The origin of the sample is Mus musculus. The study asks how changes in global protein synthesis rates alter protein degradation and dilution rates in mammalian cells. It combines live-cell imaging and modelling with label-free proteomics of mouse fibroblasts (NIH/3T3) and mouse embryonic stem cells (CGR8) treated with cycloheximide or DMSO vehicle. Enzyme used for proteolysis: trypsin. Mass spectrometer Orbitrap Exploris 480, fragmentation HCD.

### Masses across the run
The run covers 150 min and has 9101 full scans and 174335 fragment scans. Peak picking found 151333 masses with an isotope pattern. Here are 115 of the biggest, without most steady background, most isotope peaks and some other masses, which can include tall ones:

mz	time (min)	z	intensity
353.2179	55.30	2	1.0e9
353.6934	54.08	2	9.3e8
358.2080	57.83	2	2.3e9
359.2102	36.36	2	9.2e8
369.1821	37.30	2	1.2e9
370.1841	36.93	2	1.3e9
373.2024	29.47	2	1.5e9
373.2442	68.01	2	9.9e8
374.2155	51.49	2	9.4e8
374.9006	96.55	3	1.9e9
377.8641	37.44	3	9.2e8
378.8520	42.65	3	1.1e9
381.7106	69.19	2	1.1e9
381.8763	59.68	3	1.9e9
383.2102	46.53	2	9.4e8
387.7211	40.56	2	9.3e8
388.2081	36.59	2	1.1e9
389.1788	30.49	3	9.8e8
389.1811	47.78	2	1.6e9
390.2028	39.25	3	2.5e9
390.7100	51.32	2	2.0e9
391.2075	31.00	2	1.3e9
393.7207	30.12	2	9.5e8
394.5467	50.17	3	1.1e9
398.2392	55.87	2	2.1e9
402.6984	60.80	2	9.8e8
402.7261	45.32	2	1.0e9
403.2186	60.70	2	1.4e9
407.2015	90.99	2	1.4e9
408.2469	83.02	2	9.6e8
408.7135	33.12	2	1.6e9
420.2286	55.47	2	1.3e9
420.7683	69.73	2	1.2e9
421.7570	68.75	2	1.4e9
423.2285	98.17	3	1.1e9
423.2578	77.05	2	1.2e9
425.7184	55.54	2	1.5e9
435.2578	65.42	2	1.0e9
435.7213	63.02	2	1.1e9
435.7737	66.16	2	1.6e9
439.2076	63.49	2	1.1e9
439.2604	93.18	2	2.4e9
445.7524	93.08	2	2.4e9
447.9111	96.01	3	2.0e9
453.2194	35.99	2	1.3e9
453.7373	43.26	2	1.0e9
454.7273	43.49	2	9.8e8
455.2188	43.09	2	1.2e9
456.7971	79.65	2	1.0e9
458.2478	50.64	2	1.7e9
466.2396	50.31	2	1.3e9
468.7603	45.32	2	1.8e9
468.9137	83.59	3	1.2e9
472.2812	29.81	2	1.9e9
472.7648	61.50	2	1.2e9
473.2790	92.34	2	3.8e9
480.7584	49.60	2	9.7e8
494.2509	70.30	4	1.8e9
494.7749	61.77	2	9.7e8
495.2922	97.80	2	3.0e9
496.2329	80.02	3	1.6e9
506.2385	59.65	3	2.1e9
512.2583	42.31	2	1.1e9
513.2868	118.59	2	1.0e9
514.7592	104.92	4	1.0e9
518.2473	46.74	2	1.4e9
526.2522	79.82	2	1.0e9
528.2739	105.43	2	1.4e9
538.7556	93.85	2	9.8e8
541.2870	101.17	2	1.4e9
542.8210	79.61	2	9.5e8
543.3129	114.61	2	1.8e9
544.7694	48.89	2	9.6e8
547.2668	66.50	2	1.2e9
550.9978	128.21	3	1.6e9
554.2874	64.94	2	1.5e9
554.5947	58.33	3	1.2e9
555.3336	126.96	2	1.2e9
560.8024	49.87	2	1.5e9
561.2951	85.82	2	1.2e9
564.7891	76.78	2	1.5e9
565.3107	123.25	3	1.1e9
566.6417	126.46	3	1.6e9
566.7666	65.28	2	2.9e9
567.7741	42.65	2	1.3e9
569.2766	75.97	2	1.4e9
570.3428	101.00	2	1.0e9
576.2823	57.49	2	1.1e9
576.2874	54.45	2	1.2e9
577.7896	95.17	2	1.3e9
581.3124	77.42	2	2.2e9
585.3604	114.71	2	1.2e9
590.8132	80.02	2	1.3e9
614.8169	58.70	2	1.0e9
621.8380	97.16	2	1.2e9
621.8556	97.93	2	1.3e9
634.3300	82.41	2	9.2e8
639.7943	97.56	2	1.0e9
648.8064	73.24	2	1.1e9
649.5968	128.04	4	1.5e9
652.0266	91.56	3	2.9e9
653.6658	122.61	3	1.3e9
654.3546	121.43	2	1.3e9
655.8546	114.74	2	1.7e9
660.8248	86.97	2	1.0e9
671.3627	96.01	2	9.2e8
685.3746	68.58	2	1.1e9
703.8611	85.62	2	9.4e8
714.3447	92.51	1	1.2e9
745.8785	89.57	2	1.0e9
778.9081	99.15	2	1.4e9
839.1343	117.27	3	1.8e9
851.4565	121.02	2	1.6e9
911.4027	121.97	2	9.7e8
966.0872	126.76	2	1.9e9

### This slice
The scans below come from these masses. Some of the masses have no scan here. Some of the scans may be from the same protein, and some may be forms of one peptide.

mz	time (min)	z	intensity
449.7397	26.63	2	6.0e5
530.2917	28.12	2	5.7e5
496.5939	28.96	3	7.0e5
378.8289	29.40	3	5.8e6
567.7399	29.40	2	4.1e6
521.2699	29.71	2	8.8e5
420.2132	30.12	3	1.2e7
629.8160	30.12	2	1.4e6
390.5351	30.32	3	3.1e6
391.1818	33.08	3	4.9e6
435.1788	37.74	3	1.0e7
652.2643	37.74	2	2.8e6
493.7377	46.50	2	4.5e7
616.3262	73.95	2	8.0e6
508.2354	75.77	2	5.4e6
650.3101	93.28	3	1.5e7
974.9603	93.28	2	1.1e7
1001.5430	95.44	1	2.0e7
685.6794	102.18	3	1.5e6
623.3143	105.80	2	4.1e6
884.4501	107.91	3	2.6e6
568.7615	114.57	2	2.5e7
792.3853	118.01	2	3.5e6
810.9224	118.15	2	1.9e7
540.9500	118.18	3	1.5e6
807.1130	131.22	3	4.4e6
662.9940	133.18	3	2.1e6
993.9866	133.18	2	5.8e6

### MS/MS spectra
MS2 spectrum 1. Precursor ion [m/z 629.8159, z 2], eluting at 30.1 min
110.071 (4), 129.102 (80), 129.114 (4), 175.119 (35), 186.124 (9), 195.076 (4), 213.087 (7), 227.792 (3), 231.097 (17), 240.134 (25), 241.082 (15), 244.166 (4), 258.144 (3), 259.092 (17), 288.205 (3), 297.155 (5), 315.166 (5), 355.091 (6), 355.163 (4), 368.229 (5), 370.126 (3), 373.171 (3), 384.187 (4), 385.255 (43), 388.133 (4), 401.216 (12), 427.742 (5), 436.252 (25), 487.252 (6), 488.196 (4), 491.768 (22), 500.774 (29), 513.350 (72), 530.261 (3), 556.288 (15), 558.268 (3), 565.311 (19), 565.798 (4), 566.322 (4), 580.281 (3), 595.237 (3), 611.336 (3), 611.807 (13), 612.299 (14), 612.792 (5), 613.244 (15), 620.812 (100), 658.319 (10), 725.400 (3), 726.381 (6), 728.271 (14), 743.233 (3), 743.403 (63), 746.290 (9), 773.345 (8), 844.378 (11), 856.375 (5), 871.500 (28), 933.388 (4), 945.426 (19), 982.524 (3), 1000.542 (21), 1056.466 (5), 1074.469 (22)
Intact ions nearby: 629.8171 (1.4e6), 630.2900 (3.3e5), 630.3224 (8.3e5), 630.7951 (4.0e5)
Annotation: 175.119 y1 +R | 288.205 y2 +I | 385.255 y3 +P | 513.350 y4 +K | 743.403 y6 +DD | 871.500 y7 +K | 436.252 y7++ | 1000.542 y8 +E | 500.774 y8++ | 259.092 b2 +EE | 388.133 b3 +E | 746.290 b6 +KDD | 368.229 y3-NH3 | 725.400 y6-H2O | 726.381 y6-NH3 | 427.742 y7-NH3++ | 982.524 y8-H2O | 491.768 y8-H2O++ | 556.288 y9-H2O++ | 241.082 b2-H2O | 370.126 b3-H2O | 613.244 b5-H2O | 728.271 b6-H2O | 856.375 b7-H2O | 231.097 a2 | 620.812 precursor-H2O++ | 240.134 int EK-H2O | 258.144 int EK | 355.163 int EKD-H2O | 373.171 int EKD | 488.196 int EKDD | 129.114 imm R
Best hit: EEEKDDKPIR (very high)
Looks chimeric with: GKETADQEPER [z=2] - 186.124 b2 | 315.166 b3 | 401.216 y3 | 487.252 b5 | 658.319 y5 | 773.345 y6 | 844.378 y7 | 945.426 y8 | 1074.469 y9

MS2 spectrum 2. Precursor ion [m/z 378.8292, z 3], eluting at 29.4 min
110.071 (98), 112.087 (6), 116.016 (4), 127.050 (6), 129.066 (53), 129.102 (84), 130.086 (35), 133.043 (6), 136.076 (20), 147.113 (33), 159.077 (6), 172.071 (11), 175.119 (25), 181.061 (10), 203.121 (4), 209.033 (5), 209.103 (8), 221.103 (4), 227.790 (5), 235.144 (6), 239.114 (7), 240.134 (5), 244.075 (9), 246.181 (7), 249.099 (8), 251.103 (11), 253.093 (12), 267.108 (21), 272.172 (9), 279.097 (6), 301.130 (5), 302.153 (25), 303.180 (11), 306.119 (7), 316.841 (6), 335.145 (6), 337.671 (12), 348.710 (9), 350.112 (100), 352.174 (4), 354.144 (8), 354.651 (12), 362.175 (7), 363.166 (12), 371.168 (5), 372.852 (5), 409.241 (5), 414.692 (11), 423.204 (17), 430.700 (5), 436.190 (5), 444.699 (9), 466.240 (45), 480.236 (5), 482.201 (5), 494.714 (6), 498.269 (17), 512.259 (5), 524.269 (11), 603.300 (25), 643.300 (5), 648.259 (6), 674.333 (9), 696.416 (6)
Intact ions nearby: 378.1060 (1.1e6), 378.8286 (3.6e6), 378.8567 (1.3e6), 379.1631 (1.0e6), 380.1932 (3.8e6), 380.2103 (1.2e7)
Annotation: 175.119 y1 +R | 303.180 y2 +Q | 466.240 y3 +Y | 603.300 y4 +H | 302.153 y4++ | 674.333 y5 +A | 337.671 y5++ | 423.204 y7++ +GN | 414.692 y7-NH3++ | 110.071 imm H | 112.087 imm R-NH3 | 133.043 imm C(cam) | 136.076 imm Y
Best hit: EC[+57.0215]GNAHYQR (very high)

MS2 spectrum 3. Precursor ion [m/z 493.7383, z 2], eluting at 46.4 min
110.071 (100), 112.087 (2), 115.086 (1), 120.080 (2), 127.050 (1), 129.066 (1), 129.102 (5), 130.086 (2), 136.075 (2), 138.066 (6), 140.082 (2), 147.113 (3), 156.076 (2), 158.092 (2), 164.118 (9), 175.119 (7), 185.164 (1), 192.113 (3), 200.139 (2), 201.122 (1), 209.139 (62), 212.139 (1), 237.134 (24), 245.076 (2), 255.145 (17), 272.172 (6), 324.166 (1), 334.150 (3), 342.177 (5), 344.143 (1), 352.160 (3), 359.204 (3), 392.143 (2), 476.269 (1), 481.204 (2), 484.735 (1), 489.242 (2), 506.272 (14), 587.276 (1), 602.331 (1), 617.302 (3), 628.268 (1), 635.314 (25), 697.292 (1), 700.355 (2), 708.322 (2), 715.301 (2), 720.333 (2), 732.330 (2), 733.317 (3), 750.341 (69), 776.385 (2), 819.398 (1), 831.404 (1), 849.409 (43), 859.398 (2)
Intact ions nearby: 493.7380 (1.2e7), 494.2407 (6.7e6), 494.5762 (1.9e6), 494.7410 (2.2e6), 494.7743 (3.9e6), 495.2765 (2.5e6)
Annotation: 175.119 y1 +R | 272.172 y2 +P | 359.204 y3 +S | 506.272 y4 +F | 635.314 y5 +E | 750.341 y6 +D | 849.409 y7 +V | 237.134 b2 +HV | 352.160 b3 +D | 481.204 b4 +E | 628.268 b5 +F | 715.301 b6 +S | 158.092 y1-NH3 | 255.145 y2-NH3 | 342.177 y3-NH3 | 489.242 y4-NH3 | 617.302 y5-H2O | 732.330 y6-H2O | 733.317 y6-NH3 | 831.404 y7-H2O | 334.150 b3-H2O | 697.292 b6-H2O | 209.139 a2 | 324.166 a3 | 484.735 precursor-H2O++ | 245.076 int DE | 344.143 int VDE | 392.143 int DEF | 110.071 imm H | 112.087 imm R-NH3 | 120.080 imm F
Best hit: HVDEFSPR (very high)

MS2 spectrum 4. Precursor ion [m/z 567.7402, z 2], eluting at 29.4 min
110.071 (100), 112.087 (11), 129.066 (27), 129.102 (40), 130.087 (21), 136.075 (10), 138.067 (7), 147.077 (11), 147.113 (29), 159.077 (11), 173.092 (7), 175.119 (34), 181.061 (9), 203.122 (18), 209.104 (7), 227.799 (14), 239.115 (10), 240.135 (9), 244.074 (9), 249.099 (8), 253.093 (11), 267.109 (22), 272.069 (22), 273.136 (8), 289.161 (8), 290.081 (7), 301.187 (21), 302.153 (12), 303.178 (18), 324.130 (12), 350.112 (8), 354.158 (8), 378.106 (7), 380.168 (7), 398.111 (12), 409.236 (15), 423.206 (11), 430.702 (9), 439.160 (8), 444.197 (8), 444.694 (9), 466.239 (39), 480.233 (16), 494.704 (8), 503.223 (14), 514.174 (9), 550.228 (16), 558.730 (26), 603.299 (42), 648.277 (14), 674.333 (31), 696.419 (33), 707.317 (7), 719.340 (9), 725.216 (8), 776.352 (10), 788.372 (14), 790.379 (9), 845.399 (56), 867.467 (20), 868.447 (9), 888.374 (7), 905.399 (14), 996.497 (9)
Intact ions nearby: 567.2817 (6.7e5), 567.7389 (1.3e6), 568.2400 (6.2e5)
Same neutral mass as scan 2, at another charge and at about the same time. Shared peaks include scan 2's y1, y2, y3, y4, y4++, y5 and y7++.
Annotation: 175.119 y1 +R | 303.178 y2 +Q | 466.239 y3 +Y | 603.299 y4 +H | 302.153 y4++ | 674.333 y5 +A | 788.372 y6 +N | 845.399 y7 +G | 423.206 y7++ | 503.223 y8++ +C[+57.0215] | 290.081 b2 +EC[+57.0215] | 494.704 y8-NH3++ | 272.069 b2-H2O | 514.174 b5-H2O | 558.730 precursor-H2O++ | 209.104 int AH | 380.168 int GNAH | 110.071 imm H | 112.087 imm R-NH3 | 136.075 imm Y
Best hit: EC[+57.0215]GNAHYQR (very high)

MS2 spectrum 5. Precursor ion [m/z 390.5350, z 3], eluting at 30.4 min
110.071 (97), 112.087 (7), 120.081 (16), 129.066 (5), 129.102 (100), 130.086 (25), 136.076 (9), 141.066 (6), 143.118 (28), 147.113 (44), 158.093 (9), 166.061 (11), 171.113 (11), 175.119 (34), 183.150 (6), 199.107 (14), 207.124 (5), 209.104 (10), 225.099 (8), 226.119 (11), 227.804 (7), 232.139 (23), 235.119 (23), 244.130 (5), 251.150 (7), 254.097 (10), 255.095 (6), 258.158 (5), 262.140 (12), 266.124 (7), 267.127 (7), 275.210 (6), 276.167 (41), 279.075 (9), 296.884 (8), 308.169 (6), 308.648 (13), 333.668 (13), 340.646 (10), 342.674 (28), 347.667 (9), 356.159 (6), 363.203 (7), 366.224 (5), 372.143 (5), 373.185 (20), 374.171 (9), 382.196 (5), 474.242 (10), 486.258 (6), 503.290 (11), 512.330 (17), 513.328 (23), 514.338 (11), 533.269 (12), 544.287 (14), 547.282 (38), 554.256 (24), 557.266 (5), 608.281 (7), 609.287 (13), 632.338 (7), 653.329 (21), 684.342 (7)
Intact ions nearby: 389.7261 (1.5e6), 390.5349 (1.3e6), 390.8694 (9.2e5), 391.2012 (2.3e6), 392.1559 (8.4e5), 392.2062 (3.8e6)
Annotation: 147.113 y1 +K | 262.140 y2 +D | 503.290 y4 +QI | 171.113 b2 +VA | 308.169 b3 +H | 129.102 y1-H2O | 130.086 y1-NH3 | 244.130 y2-H2O | 486.258 y4-NH3 | 143.118 a2 | 110.071 imm H
Best hit: VAHSGSQQIDK (very high)

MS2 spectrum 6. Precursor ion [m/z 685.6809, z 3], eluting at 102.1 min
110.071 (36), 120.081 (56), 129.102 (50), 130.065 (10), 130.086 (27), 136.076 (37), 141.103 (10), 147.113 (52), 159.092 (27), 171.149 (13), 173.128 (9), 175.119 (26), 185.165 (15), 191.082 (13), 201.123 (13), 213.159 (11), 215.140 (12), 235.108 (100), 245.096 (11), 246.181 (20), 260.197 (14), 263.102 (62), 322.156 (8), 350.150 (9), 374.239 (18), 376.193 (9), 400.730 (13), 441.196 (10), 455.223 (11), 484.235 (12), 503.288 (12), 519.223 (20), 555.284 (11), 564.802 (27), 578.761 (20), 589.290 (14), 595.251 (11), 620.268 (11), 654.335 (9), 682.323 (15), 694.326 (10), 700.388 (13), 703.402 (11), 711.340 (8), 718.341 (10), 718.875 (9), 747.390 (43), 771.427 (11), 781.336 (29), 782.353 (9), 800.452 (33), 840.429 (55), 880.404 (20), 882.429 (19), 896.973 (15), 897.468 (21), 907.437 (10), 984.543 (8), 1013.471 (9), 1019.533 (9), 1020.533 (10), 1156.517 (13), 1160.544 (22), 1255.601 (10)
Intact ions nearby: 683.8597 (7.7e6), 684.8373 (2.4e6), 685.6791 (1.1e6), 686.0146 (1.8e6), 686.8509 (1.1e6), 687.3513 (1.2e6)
Annotation: 147.113 y1 +K | 246.181 y2 +V | 374.239 y4 +GA | 503.288 y5 +E | 703.402 y7 +SL | 800.452 y8 +P | 400.730 y8++ | 718.875 y13++ | 747.390 y14++ +G | 840.429 y15++ +W | 896.973 y16++ +I | 263.102 b2 +DF | 376.193 b3 +I | 1156.517 b9 | 578.761 b9++ | 1255.601 b10 +V | 129.102 y1-H2O | 130.086 y1-NH3 | 245.096 b2-H2O | 711.340 b12-H2O++ | 235.108 a2 | 173.128 int SL-CO | 201.123 int SL | 441.196 int EDVP | 110.071 imm H | 120.081 imm F | 159.092 imm W | 897.468 y16++ 13C
Best hit: DFIWGHREDVPSLEGAVK (very high)

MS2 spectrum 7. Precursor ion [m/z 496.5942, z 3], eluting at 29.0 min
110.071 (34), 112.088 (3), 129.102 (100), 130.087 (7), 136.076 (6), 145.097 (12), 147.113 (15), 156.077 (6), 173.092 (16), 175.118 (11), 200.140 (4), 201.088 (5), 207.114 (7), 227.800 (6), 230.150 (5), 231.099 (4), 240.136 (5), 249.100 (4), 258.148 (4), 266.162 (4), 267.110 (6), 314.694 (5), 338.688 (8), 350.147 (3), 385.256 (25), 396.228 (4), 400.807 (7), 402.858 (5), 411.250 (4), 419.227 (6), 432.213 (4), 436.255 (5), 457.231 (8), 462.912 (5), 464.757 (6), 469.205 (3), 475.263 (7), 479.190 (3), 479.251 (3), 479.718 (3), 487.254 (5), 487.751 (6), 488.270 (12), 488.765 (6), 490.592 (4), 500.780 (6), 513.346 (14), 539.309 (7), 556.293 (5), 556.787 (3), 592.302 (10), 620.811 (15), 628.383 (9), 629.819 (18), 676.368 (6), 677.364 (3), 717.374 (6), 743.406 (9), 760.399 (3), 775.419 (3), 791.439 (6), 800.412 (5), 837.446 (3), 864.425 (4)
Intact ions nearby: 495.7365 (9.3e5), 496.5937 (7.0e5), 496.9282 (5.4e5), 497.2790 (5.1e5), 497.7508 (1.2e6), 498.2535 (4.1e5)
Relative to scan 1, this peptide measures about 229.14 Da heavier. Shared peaks include that scan's y1, y3, y4, y6, y7++ and y8++.
Annotation: 175.118 y1 +R | 385.256 y3 +PI | 513.346 y4 +K | 628.383 y5 +D | 314.694 y5++ | 743.406 y6 +D | 436.255 y7++ +K | 500.780 y8++ +E | 629.819 y10++ +EE | 462.912 y11+++ +K | 230.150 b2 +TK | 556.293 y9-H2O++ | 556.787 y9-NH3++ | 620.811 y10-H2O++ | 490.592 precursor-H2O+++ | 487.254 int KDDK | 112.088 imm R-NH3
Best hit: TKEEEKDDKPIR (very high)

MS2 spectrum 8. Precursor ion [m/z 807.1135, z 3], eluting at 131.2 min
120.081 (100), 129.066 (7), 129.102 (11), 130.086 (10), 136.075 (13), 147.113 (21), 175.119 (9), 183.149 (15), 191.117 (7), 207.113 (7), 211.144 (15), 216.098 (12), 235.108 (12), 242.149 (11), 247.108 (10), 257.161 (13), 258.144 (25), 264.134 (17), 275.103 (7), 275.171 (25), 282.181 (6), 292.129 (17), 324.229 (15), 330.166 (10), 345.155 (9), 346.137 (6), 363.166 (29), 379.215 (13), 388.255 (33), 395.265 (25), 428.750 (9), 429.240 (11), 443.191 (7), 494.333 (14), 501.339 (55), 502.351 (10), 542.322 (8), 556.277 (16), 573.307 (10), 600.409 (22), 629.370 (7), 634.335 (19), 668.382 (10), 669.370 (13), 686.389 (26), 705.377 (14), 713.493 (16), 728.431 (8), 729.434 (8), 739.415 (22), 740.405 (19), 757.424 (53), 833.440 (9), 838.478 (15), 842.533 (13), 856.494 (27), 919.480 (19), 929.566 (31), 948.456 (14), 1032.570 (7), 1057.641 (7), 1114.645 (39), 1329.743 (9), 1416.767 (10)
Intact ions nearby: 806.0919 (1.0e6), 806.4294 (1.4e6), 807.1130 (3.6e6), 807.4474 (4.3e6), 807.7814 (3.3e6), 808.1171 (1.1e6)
Annotation: 147.113 y1 +K | 275.171 y2 +Q | 388.255 y3 +L | 501.339 y4 +L | 600.409 y5 +V | 713.493 y6 +L | 842.533 y7 +E | 929.566 y8 +S | 1114.645 y10 +GQ | 1329.743 y12 +SQ | 1416.767 y13 +S | 292.129 b2 +QY | 363.166 b3 +A | 573.307 b5 +PL | 686.389 b6 +L | 757.424 b7 +A | 856.494 b8 +V | 129.102 y1-H2O | 130.086 y1-NH3 | 257.161 y2-H2O | 258.144 y2-NH3 | 275.103 b2-NH3 | 345.155 b3-H2O | 346.137 b3-NH3 | 443.191 b4-NH3 | 556.277 b5-NH3 | 668.382 b6-H2O | 739.415 b7-H2O | 838.478 b8-H2O | 264.134 a2 | 729.434 a7 | 183.149 int PL-CO | 207.113 int YA-CO | 211.144 int PL | 216.098 int SQ | 235.108 int YA | 242.149 int LQ | 282.181 int APL | 324.229 int PLL | 330.166 int SEL | 395.265 int APLL | 494.333 int PLLAV | 120.081 imm F | 136.075 imm Y
Best hit: QYAPLLAVFSSQGQSELVLLQK (very high)

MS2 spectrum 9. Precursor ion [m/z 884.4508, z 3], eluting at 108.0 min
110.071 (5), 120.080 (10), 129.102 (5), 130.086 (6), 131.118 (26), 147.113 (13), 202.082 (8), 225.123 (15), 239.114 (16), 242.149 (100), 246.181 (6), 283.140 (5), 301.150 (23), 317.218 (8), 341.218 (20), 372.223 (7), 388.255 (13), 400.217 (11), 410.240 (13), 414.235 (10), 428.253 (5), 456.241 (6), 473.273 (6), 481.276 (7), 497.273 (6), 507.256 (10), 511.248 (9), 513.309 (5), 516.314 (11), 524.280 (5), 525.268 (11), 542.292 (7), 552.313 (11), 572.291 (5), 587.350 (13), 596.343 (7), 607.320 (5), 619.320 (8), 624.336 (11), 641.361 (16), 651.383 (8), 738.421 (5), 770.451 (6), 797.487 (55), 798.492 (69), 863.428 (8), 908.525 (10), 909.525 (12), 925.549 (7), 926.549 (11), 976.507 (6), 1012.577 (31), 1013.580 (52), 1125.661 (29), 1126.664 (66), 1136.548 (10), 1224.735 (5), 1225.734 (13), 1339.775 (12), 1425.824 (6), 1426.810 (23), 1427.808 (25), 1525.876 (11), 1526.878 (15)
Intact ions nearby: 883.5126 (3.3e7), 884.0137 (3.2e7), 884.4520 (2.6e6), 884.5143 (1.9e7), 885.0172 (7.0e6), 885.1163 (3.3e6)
Annotation: 147.113 y1 +K | 863.428 y7 | 976.507 y8 +L | 1136.548 y9 +C[+57.0215] | 239.114 b2 +TH | 572.291 b5 +PVH | 456.241 b8++ +PEL | 129.102 y1-H2O | 130.086 y1-NH3 | 619.320 b12-H2O++ | 110.071 imm H | 120.080 imm F
Best hit: THPVHPELVSGTFLC[+57.0215]LDC[+57.0215]QTVIK (high)
Looks chimeric with: LQVSNVLSQPLAQAAVK [z=2] - 242.149 b2 | 246.181 y2 | 317.218 y3 | 341.218 b3 | 388.255 y4 | 428.253 b4 | 516.314 y5 | 542.292 b5 | 587.350 y6 | 641.361 b6 | 797.487 y8 | 925.549 y9 | 1012.577 y10 | 1125.661 y11 | 1224.735 y12

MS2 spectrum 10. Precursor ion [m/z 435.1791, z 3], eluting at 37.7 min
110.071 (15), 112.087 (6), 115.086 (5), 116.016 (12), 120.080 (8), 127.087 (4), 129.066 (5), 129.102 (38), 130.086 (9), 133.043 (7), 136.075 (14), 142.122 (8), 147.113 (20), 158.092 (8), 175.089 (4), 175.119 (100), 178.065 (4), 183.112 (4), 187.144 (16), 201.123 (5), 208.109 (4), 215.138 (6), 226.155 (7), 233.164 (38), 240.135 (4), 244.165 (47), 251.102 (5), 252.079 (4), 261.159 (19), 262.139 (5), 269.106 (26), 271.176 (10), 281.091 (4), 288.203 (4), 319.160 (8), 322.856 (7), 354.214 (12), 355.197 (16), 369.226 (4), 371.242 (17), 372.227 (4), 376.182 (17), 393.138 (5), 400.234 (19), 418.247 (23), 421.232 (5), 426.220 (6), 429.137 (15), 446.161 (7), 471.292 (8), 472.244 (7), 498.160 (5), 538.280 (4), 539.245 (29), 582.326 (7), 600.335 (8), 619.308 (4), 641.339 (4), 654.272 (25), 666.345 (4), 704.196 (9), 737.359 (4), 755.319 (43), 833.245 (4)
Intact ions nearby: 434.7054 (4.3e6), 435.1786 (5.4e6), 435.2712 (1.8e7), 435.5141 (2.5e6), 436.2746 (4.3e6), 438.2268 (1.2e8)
Annotation: 147.113 y1 +K | 244.165 y2 +P | 372.227 y3 +Q | 471.292 y4 +V | 600.335 y5 +E | 269.106 b2 +MH | 429.137 b3 +C[+57.0215] | 704.196 b5 +C[+57.0215]D | 129.102 y1-H2O | 130.086 y1-NH3 | 226.155 y2-H2O | 354.214 y3-H2O | 355.197 y3-NH3 | 582.326 y5-H2O | 110.071 imm H | 133.043 imm C(cam)
Best hit: MHC[+57.0215]C[+57.0215]DEVQPK (very high)

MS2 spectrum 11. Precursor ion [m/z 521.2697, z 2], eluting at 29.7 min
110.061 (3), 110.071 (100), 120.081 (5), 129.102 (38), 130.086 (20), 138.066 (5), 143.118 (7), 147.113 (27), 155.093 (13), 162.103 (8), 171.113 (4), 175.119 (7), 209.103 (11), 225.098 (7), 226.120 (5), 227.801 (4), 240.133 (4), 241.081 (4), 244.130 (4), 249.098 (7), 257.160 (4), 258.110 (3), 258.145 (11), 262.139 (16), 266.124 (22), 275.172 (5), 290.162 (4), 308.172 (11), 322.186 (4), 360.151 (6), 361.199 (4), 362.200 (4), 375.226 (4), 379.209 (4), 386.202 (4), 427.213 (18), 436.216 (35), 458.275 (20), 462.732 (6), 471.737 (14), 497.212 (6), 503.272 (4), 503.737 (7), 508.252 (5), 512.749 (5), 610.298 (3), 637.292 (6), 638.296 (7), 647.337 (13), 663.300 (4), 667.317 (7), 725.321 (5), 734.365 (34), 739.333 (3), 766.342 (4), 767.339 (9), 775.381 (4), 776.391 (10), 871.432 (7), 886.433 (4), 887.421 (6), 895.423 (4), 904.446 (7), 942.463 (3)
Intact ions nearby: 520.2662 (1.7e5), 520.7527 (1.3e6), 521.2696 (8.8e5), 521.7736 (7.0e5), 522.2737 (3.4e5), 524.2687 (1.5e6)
Annotation: 147.113 y1 +K | 262.139 y2 +D | 375.226 y3 +I | 647.337 y6 +GSQ | 734.365 y7 +S | 871.432 y8 +H | 436.216 y8++ | 942.463 y9 +A | 471.737 y9++ | 171.113 b2 +VA | 308.172 b3 +H | 667.317 b7 | 895.423 b9 +ID | 129.102 y1-H2O | 130.086 y1-NH3 | 244.130 y2-H2O | 427.213 y8-H2O++ | 462.732 y9-H2O++ | 290.162 b3-H2O | 143.118 a2 | 512.749 precursor-NH3++ | 209.103 int AH | 225.098 int HS | 360.151 int SGSQ | 386.202 int GSQI | 110.071 imm H
Best hit: VAHSGSQIDK (very high)
Looks chimeric with: HQLEEEQK [z=2] - 266.124 b2 | 275.172 y2 | 379.209 b3 | 508.252 b4 | 637.292 b5 | 766.342 b6 | 775.381 y6

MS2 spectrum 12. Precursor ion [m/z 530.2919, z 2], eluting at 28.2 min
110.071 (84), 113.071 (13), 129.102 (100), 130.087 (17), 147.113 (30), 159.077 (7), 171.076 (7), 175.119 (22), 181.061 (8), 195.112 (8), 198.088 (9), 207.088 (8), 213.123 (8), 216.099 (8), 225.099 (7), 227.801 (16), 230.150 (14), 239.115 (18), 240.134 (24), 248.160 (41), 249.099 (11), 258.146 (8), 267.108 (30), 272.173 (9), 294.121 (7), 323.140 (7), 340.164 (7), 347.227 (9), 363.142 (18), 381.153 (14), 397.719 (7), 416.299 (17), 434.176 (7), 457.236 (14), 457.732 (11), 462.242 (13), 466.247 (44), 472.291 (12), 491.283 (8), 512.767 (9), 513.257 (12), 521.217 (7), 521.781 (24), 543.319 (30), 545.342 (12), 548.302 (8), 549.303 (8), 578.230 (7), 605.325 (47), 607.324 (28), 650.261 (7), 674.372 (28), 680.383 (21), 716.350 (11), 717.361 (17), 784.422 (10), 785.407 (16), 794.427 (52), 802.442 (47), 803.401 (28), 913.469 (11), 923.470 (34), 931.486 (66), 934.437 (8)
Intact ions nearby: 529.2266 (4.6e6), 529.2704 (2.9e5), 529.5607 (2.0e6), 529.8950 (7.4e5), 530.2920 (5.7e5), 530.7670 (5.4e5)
Annotation: 147.113 y1 +K | 416.299 y3 +LR | 545.342 y4 +E | 674.372 y5 +E | 802.442 y6 +Q | 931.486 y7 +E | 466.247 y7++ | 258.146 b2 +KE | 913.469 b7 | 457.236 b7++ | 129.102 y1-H2O | 130.087 y1-NH3 | 784.422 y6-H2O | 785.407 y6-NH3 | 457.732 y7-NH3++ | 240.134 b2-H2O | 230.150 a2 | 521.781 precursor-NH3++
Best hit: KEQEELRK (very high)

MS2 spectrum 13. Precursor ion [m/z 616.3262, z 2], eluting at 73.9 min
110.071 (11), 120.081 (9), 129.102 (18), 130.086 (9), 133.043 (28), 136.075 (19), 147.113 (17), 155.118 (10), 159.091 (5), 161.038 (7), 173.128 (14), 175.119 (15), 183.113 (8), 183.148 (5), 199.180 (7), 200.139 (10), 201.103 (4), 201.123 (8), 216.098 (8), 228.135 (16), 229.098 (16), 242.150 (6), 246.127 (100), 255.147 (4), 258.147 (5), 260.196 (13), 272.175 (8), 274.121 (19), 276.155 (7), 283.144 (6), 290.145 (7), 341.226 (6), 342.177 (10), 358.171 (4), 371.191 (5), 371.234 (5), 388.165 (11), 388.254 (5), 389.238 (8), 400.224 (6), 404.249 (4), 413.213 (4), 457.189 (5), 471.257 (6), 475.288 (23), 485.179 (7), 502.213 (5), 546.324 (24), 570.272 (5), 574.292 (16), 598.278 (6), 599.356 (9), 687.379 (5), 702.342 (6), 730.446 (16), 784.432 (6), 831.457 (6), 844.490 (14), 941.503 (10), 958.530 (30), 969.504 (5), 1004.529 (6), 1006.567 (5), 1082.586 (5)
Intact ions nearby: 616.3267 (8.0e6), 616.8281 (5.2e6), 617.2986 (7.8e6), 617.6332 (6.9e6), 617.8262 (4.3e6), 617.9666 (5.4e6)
Annotation: 147.113 y1 +K | 260.196 y2 +L | 388.254 y3 +Q | 475.288 y4 +S | 546.324 y5 +A | 730.446 y7 +LA | 844.490 y8 +N | 958.530 y9 +N | 274.121 b2 +C[+57.0215]L | 388.165 b3 +N | 502.213 b4 +N | 129.102 y1-H2O | 130.086 y1-NH3 | 599.356 y6-H2O | 941.503 y9-NH3 | 471.257 y9-NH3++ | 485.179 b4-NH3 | 133.043 a1 | 246.127 a2 | 200.139 int LN-CO | 216.098 int SQ | 228.135 int LN | 242.150 int QL | 342.177 int LNN | 358.171 int AASQ | 413.213 int NNLA
Best hit: C[+57.0215]LNNLAASQLK (very high)

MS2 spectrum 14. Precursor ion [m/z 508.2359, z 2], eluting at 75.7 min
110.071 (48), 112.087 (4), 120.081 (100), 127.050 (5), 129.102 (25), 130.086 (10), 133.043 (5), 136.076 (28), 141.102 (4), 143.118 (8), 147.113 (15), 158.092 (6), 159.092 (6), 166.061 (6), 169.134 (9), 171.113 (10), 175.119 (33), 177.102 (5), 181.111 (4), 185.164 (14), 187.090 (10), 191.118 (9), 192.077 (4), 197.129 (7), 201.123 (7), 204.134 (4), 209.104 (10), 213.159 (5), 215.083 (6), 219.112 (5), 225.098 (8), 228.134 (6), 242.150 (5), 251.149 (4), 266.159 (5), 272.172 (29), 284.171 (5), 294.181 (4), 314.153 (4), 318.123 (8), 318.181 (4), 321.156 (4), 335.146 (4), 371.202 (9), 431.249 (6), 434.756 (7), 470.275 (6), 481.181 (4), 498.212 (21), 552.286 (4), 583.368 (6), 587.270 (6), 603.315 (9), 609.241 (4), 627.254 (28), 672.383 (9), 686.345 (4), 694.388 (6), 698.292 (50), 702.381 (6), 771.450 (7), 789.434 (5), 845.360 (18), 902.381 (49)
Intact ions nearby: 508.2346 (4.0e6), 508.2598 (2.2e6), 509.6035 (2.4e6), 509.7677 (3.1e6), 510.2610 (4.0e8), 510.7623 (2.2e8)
Annotation: 175.119 y1 +R | 335.146 y2 +C[+57.0215] | 498.212 y3 +Y | 627.254 y4 +E | 698.292 y5 +A | 845.360 y6 +F | 902.381 y7 +G | 171.113 b2 +LG | 318.181 b3 +F | 158.092 y1-NH3 | 318.123 y2-NH3 | 481.181 y3-NH3 | 609.241 y4-H2O | 143.118 a2 | 191.118 int FA-CO | 219.112 int FA | 112.087 imm R-NH3 | 120.081 imm F | 133.043 imm C(cam) | 136.076 imm Y
Best hit: LGFAEYC[+57.0215]R (very high)

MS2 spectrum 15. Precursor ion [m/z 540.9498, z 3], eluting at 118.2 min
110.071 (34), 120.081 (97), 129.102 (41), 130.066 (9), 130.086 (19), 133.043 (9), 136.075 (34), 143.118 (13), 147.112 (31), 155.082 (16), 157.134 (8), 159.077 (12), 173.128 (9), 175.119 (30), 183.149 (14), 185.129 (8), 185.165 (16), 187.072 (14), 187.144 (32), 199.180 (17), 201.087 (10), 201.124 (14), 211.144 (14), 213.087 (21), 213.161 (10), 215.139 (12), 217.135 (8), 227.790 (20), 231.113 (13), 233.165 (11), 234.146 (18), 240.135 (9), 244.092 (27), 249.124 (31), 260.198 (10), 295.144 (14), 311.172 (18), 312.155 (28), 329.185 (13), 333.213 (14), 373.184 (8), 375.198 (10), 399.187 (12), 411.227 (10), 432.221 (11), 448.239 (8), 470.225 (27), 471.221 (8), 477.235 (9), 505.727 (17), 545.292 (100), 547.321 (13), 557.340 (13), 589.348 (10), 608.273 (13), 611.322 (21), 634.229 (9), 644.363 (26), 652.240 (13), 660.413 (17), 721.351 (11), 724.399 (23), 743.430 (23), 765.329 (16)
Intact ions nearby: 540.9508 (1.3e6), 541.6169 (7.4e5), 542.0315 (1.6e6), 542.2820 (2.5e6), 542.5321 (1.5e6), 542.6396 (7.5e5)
Annotation: 147.112 y1 +K | 234.146 y2 +S | 333.213 y3 +V | 448.239 y4 +D | 545.292 y5 +P | 644.363 y6 +V | 743.430 y7 +V | 652.240 b6 | 765.329 b7 +L | 129.102 y1-H2O | 130.086 y1-NH3 | 634.229 b6-H2O | 133.043 a1 | 312.155 int VPD | 399.187 int PDVS | 411.227 int VVPD | 120.081 imm F
Best hit: C[+57.0215]DFTGALIVVPDVSK (very high)

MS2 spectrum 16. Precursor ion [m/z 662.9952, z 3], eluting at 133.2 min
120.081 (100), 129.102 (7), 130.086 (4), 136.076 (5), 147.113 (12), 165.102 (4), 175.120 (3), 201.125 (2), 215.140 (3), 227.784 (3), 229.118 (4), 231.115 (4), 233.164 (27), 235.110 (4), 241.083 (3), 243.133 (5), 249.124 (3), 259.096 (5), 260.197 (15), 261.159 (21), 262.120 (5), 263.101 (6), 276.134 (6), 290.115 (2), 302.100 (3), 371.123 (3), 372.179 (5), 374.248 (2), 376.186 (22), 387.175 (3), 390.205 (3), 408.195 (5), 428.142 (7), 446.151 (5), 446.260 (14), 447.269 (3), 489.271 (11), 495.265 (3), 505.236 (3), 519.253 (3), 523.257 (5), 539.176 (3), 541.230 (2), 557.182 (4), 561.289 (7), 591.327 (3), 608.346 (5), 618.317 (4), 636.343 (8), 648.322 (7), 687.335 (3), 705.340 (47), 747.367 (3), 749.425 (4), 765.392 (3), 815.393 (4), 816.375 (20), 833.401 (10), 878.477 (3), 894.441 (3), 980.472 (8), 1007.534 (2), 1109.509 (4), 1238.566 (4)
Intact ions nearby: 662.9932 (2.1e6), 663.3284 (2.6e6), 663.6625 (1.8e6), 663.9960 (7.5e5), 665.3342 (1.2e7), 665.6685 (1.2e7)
Annotation: 147.113 y1 +K | 260.197 y2 +I | 446.260 y4 +GE | 561.289 y5 +D | 648.322 y6 +S | 705.340 y7 +G | 833.401 y8 +Q | 980.472 y9 +F | 1109.509 y10 +E | 1238.566 y11 +E | 261.159 b2 +LF | 374.248 b3 +L | 489.271 b4 +D | 636.343 b5 +F | 749.425 b6 +L | 878.477 b7 +E | 129.102 y1-H2O | 130.086 y1-NH3 | 687.335 y7-H2O | 815.393 y8-H2O | 816.375 y8-NH3 | 408.195 y8-H2O++ | 233.164 a2 | 608.346 a5 | 201.125 int LD-CO | 215.140 int LE-CO | 229.118 int LD | 235.110 int DF-CO | 243.133 int LE | 263.101 int DF | 276.134 int FQ | 302.100 int DGE | 372.179 int LEE | 376.186 int FLD | 390.205 int FLE | 523.257 int FLDF | 120.081 imm F
Best hit: LFLDFLEEFQGSDGEIK (very high)

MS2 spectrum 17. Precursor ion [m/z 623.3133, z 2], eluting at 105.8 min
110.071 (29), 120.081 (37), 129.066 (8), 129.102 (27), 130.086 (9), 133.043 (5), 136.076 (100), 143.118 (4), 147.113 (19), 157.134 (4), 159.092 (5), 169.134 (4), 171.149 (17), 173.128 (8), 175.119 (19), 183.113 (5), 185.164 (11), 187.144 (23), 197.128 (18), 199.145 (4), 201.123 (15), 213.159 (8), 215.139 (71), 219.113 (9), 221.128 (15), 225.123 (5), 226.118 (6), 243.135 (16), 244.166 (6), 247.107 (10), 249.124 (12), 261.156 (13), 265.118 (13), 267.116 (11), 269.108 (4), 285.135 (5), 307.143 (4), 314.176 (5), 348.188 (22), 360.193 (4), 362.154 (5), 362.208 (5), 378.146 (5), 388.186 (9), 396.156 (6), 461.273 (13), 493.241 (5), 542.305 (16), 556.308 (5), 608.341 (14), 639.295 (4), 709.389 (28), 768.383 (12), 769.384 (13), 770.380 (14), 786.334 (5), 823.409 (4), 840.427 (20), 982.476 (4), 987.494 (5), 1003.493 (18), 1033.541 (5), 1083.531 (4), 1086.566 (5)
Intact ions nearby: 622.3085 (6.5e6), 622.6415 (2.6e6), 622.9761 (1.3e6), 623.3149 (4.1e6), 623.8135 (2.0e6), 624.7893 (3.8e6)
Annotation: 147.113 y1 +K | 261.156 y2 +N | 348.188 y3 +S | 461.273 y4 +L | 608.341 y5 +F | 709.389 y6 +T | 840.427 y7 +M | 1003.493 y8 +Y | 243.135 b2 +EI | 129.102 y1-H2O | 130.086 y1-NH3 | 823.409 y7-NH3 | 493.241 y8-H2O++ | 225.123 b2-H2O | 388.186 b3-H2O | 215.139 a2 | 173.128 int LS-CO | 183.113 int LS-H2O | 201.123 int LS | 221.128 int TF-CO | 249.124 int TF | 362.208 int TFL | 378.146 int YMT-H2O | 396.156 int YMT | 120.081 imm F | 136.076 imm Y
Best hit: EIYMTFLSNK (very high)

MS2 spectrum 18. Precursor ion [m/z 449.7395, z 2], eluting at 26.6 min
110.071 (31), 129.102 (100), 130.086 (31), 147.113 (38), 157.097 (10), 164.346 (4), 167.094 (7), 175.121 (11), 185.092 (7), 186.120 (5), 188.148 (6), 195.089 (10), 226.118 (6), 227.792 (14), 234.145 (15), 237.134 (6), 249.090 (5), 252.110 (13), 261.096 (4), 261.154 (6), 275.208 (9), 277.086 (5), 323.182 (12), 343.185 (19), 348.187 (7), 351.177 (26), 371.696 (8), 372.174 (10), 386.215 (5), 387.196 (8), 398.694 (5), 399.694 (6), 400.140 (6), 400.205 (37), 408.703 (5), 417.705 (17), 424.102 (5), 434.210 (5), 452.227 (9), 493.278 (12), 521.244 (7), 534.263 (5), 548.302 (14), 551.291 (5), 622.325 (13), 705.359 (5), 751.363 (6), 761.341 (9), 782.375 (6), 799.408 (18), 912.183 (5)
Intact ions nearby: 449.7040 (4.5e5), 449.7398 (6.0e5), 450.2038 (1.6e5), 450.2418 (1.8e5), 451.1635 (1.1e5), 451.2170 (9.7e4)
Annotation: 147.113 y1 +K | 261.154 y2 +N | 348.187 y3 +S | 548.302 y5 +VT | 343.185 y6++ +H | 371.696 y7++ +G | 799.408 y8 +G | 400.205 y8++ | 157.097 b2 +VG | 351.177 b4 +GH | 551.291 b6 +VT | 130.086 y1-NH3 | 782.375 y8-NH3 | 129.102 a2 | 323.182 a4 | 167.094 int GH-CO | 195.089 int GH | 237.134 int HV | 252.110 int GGH | 110.071 imm H
Best hit: VGGHVTSNK (very high)

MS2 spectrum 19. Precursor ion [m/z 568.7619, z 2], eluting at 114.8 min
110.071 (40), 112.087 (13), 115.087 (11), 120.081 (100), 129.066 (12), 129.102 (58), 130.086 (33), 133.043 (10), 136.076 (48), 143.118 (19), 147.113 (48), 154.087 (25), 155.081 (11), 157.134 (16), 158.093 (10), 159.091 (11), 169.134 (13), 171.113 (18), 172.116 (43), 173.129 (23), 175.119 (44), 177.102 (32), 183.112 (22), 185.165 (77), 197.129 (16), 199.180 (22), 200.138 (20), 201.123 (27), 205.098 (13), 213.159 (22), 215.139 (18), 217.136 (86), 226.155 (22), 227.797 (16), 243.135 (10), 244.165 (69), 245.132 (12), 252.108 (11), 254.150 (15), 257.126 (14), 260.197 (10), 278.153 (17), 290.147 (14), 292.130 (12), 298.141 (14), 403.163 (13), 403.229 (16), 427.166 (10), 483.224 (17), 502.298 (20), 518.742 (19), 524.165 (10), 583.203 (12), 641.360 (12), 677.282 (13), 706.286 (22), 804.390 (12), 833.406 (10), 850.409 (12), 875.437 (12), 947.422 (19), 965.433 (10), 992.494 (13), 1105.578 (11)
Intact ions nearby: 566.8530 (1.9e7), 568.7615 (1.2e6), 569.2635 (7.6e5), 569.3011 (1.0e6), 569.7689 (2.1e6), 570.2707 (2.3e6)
Annotation: none made
Best hit: unassigned

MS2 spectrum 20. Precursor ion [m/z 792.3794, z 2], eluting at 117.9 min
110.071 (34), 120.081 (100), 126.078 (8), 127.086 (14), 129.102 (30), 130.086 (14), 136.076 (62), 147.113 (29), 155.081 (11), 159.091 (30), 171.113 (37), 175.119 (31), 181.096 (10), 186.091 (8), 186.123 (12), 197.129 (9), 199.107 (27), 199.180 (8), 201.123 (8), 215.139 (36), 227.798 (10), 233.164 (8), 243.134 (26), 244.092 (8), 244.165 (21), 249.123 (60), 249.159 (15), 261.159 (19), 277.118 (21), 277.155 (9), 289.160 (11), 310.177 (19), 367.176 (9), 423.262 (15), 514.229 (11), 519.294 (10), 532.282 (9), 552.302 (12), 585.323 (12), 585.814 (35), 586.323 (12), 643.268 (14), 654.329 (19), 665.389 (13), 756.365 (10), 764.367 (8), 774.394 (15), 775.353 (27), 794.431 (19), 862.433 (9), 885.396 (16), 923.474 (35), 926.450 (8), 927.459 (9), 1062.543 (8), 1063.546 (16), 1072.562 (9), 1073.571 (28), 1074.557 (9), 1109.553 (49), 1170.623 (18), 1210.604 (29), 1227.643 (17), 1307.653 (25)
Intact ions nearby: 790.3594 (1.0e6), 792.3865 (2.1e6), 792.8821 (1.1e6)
Annotation: 147.113 y1 +K | 310.177 y2 +Y | 423.262 y3 +L | 552.302 y4 +E | 665.389 y5 +L | 794.431 y6 +E | 923.474 y7 +E | 1109.553 y8 +W | 1210.604 y9 +T | 1307.653 y10 +P | 654.329 y10++ | 277.118 b2 +FE | 129.102 y1-H2O | 130.086 y1-NH3 | 249.123 a2 | 171.113 int PT-CO | 181.096 int PT-H2O | 199.107 int PT | 215.139 int EL-CO | 243.134 int EL | 249.159 int LY-CO | 277.155 int LY | 514.229 int EPTW | 120.081 imm F | 136.076 imm Y | 159.091 imm W
Best hit: FEPTWEELELYK (high)

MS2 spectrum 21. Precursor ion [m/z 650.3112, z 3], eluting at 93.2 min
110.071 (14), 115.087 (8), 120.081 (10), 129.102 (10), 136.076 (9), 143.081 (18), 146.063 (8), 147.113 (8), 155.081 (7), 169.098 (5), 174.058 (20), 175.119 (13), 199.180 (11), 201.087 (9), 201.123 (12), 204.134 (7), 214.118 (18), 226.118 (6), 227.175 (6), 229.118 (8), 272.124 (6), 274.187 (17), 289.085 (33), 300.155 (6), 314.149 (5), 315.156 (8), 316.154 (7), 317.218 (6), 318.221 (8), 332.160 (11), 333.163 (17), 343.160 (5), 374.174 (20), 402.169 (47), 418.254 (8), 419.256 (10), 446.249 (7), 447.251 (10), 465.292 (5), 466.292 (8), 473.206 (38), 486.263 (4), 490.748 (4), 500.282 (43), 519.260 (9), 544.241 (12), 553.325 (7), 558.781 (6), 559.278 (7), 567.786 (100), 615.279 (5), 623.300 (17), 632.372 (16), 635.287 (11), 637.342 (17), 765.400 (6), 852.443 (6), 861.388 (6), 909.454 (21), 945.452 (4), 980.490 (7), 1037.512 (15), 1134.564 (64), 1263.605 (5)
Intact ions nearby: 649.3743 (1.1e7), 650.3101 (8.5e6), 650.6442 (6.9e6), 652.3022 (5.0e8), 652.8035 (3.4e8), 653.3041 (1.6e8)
Annotation: 175.119 y1 +R | 274.187 y2 +V | 500.282 y4 +PE | 637.342 y5 +H | 765.400 y6 +Q | 909.454 y8 +GS | 980.490 y9 +A | 490.748 y9++ | 1037.512 y10 +G | 519.260 y10++ | 1134.564 y11 +P | 567.786 y11++ | 1263.605 y12 +E | 174.058 b1 +[+42.0106]-M | 289.085 b2 +D | 402.169 b3 +L | 473.206 b4 +A | 544.241 b5 +A | 615.279 b6 +A | 558.781 y11-H2O++ | 559.278 y11-NH3++ | 623.300 y12-H2O++ | 146.063 a1 | 374.174 a3 | 115.087 int AA-CO | 143.081 int AA | 155.081 int PG | 201.087 int AE | 201.123 int DL-CO | 214.118 int AAA | 226.118 int PGA | 229.118 int DL | 272.124 int AAE | 300.155 int DLA | 343.160 int AAAE | 110.071 imm H
Best hit: [+42.0106]-MDLAAAAEPGAGSQHPEVR (very high)

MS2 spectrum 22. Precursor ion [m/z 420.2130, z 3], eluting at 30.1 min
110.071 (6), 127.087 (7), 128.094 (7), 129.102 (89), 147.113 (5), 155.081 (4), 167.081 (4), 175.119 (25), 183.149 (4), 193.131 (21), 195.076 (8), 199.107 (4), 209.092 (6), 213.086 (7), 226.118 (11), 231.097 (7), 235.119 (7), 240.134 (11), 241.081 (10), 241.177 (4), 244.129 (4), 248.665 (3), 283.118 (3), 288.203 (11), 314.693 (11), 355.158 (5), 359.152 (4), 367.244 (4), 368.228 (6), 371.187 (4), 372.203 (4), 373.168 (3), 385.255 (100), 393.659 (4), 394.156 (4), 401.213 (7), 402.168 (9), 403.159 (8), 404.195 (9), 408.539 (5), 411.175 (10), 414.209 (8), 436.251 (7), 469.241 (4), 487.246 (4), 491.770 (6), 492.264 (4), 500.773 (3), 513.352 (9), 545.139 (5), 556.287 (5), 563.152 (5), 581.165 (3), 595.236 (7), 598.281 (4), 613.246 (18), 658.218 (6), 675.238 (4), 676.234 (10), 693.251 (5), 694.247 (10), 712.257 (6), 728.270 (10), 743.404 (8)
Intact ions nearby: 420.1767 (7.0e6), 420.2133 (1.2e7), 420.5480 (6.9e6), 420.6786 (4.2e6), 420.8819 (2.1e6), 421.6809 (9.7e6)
Same neutral mass as scan 1, in a different charge state and at about the same time. Shared peaks include scan 1's y1, y2, y3, y4, y6, y7++ and y8++.
Annotation: 175.119 y1 +R | 288.203 y2 +I | 385.255 y3 +P | 193.131 y3++ | 513.352 y4 +K | 314.693 y5++ +D | 743.404 y6 +D | 372.203 y6++ | 436.251 y7++ +K | 500.773 y8++ +E | 367.244 y3-H2O | 368.228 y3-NH3 | 248.665 y4-NH3++ | 491.770 y8-H2O++ | 492.264 y8-NH3++ | 556.287 y9-H2O++ | 241.081 b2-H2O | 613.246 b5-H2O | 728.270 b6-H2O | 231.097 a2 | 414.209 precursor-H2O+++ | 244.129 int KD | 355.158 int EKD-H2O | 373.168 int EKD
Best hit: EEEKDDKPIR (very high)

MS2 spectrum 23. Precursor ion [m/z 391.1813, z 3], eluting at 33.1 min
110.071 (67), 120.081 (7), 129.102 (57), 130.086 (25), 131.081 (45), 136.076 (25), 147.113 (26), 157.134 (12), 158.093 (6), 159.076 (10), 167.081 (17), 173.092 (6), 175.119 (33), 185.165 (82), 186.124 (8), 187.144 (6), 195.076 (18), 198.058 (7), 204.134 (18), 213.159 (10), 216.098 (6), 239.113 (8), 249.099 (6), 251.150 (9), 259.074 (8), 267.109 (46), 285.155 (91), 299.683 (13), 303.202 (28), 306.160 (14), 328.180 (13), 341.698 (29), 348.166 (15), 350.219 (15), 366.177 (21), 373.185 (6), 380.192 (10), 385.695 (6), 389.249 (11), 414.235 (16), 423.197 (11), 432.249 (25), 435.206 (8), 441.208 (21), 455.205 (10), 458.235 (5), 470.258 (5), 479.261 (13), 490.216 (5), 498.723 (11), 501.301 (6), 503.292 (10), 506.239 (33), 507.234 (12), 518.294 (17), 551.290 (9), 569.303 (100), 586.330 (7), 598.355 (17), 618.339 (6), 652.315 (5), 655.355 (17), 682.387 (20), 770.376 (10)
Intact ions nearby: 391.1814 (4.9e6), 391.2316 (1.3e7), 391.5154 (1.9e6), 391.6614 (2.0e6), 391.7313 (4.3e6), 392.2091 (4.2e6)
Annotation: 175.119 y1 +R | 389.249 y3 +TI | 518.294 y4 +E | 655.355 y5 +H | 328.180 y5++ | 770.376 y6 +D | 385.695 y6++ | 507.234 y8++ +NE | 159.076 b2 +SA | 158.093 y1-NH3 | 186.124 y3-H2O++ | 441.208 y7-H2O++ | 498.723 y8-NH3++ | 490.216 b9-H2O++ | 131.081 a2 | 110.071 imm H
Best hit: SANEDHETIR (very high)

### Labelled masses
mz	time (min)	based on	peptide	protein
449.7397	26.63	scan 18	VGGHVTSNK	Lars2
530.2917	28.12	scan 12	KEQEELRK	Pofut2
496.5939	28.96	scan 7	TKEEEKDDKPIR	Psmc2
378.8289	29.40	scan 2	EC[+57.0215]GNAHYQR	Fkbp8
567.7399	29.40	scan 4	EC[+57.0215]GNAHYQR	Fkbp8
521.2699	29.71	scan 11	VAHSGSQIDK	a variant or close relative of Scyl2
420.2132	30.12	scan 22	EEEKDDKPIR	Psmc2
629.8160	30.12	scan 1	EEEKDDKPIR	Psmc2
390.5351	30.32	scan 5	VAHSGSQQIDK	Scyl2
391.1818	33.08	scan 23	SANEDHETIR	Bzw2
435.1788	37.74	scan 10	MHC[+57.0215]C[+57.0215]DEVQPK	Mcm6
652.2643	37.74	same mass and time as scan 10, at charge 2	MHC[+57.0215]C[+57.0215]DEVQPK	Mcm6
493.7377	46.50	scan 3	HVDEFSPR	Mcm6
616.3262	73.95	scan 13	C[+57.0215]LNNLAASQLK	Fkbp8
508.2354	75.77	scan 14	LGFAEYC[+57.0215]R	Mcm6
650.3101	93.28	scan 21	[+42.0106]-MDLAAAAEPGAGSQHPEVR	Mcm6
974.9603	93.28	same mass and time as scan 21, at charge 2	[+42.0106]-MDLAAAAEPGAGSQHPEVR	Mcm6
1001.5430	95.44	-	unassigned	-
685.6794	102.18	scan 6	DFIWGHREDVPSLEGAVK	Pofut2
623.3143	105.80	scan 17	EIYMTFLSNK	Rgs10
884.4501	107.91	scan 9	THPVHPELVSGTFLC[+57.0215]LDC[+57.0215]QTVIK	Mcm6
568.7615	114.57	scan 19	unassigned	-
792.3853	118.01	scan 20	FEPTWEELELYK	Pofut2
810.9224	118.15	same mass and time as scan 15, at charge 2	C[+57.0215]DFTGALIVVPDVSK	Mcm6
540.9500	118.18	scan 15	C[+57.0215]DFTGALIVVPDVSK	Mcm6
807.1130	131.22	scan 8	QYAPLLAVFSSQGQSELVLLQK	Bzw2
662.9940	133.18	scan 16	LFLDFLEEFQGSDGEIK	Mcm6
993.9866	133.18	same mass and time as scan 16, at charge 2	LFLDFLEEFQGSDGEIK	Mcm6

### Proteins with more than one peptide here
- Scans 1, 7 and 22: 2 peptides of 26S proteasome regulatory subunit 7 (Psmc2, P46471). These scans cover residues 12-23 of its 433 residues.
- Scans 2, 4 and 13: 2 peptides of Peptidyl-prolyl cis-trans isomerase FKBP8 (Fkbp8, O35465). These scans cover residues 216-224 and 264-274 of its 402 residues.
- Scans 3, 9, 10, 14, 15, 16 and 21: 7 peptides of DNA replication licensing factor MCM6 (Mcm6, P97311). These scans cover residues 1-19, 29-45, 144-166, 242-256, 408-415, 634-643 and 715-722 of its 821 residues.
- Scans 5 and 11: 2 peptides of SCY1-like protein 2 (Scyl2, Q8CFE4) or of its close relatives.
- Scans 6, 12 and 20: 3 peptides of GDP-fucose protein O-fucosyltransferase 2 (Pofut2, Q8VHI3). These scans cover residues 297-314, 337-344 and 352-363 of its 429 residues.
- Scans 8 and 23: 2 peptides of eIF5-mimic protein 1 (Bzw2, Q91VK1). These scans cover residues 100-109 and 324-345 of its 419 residues.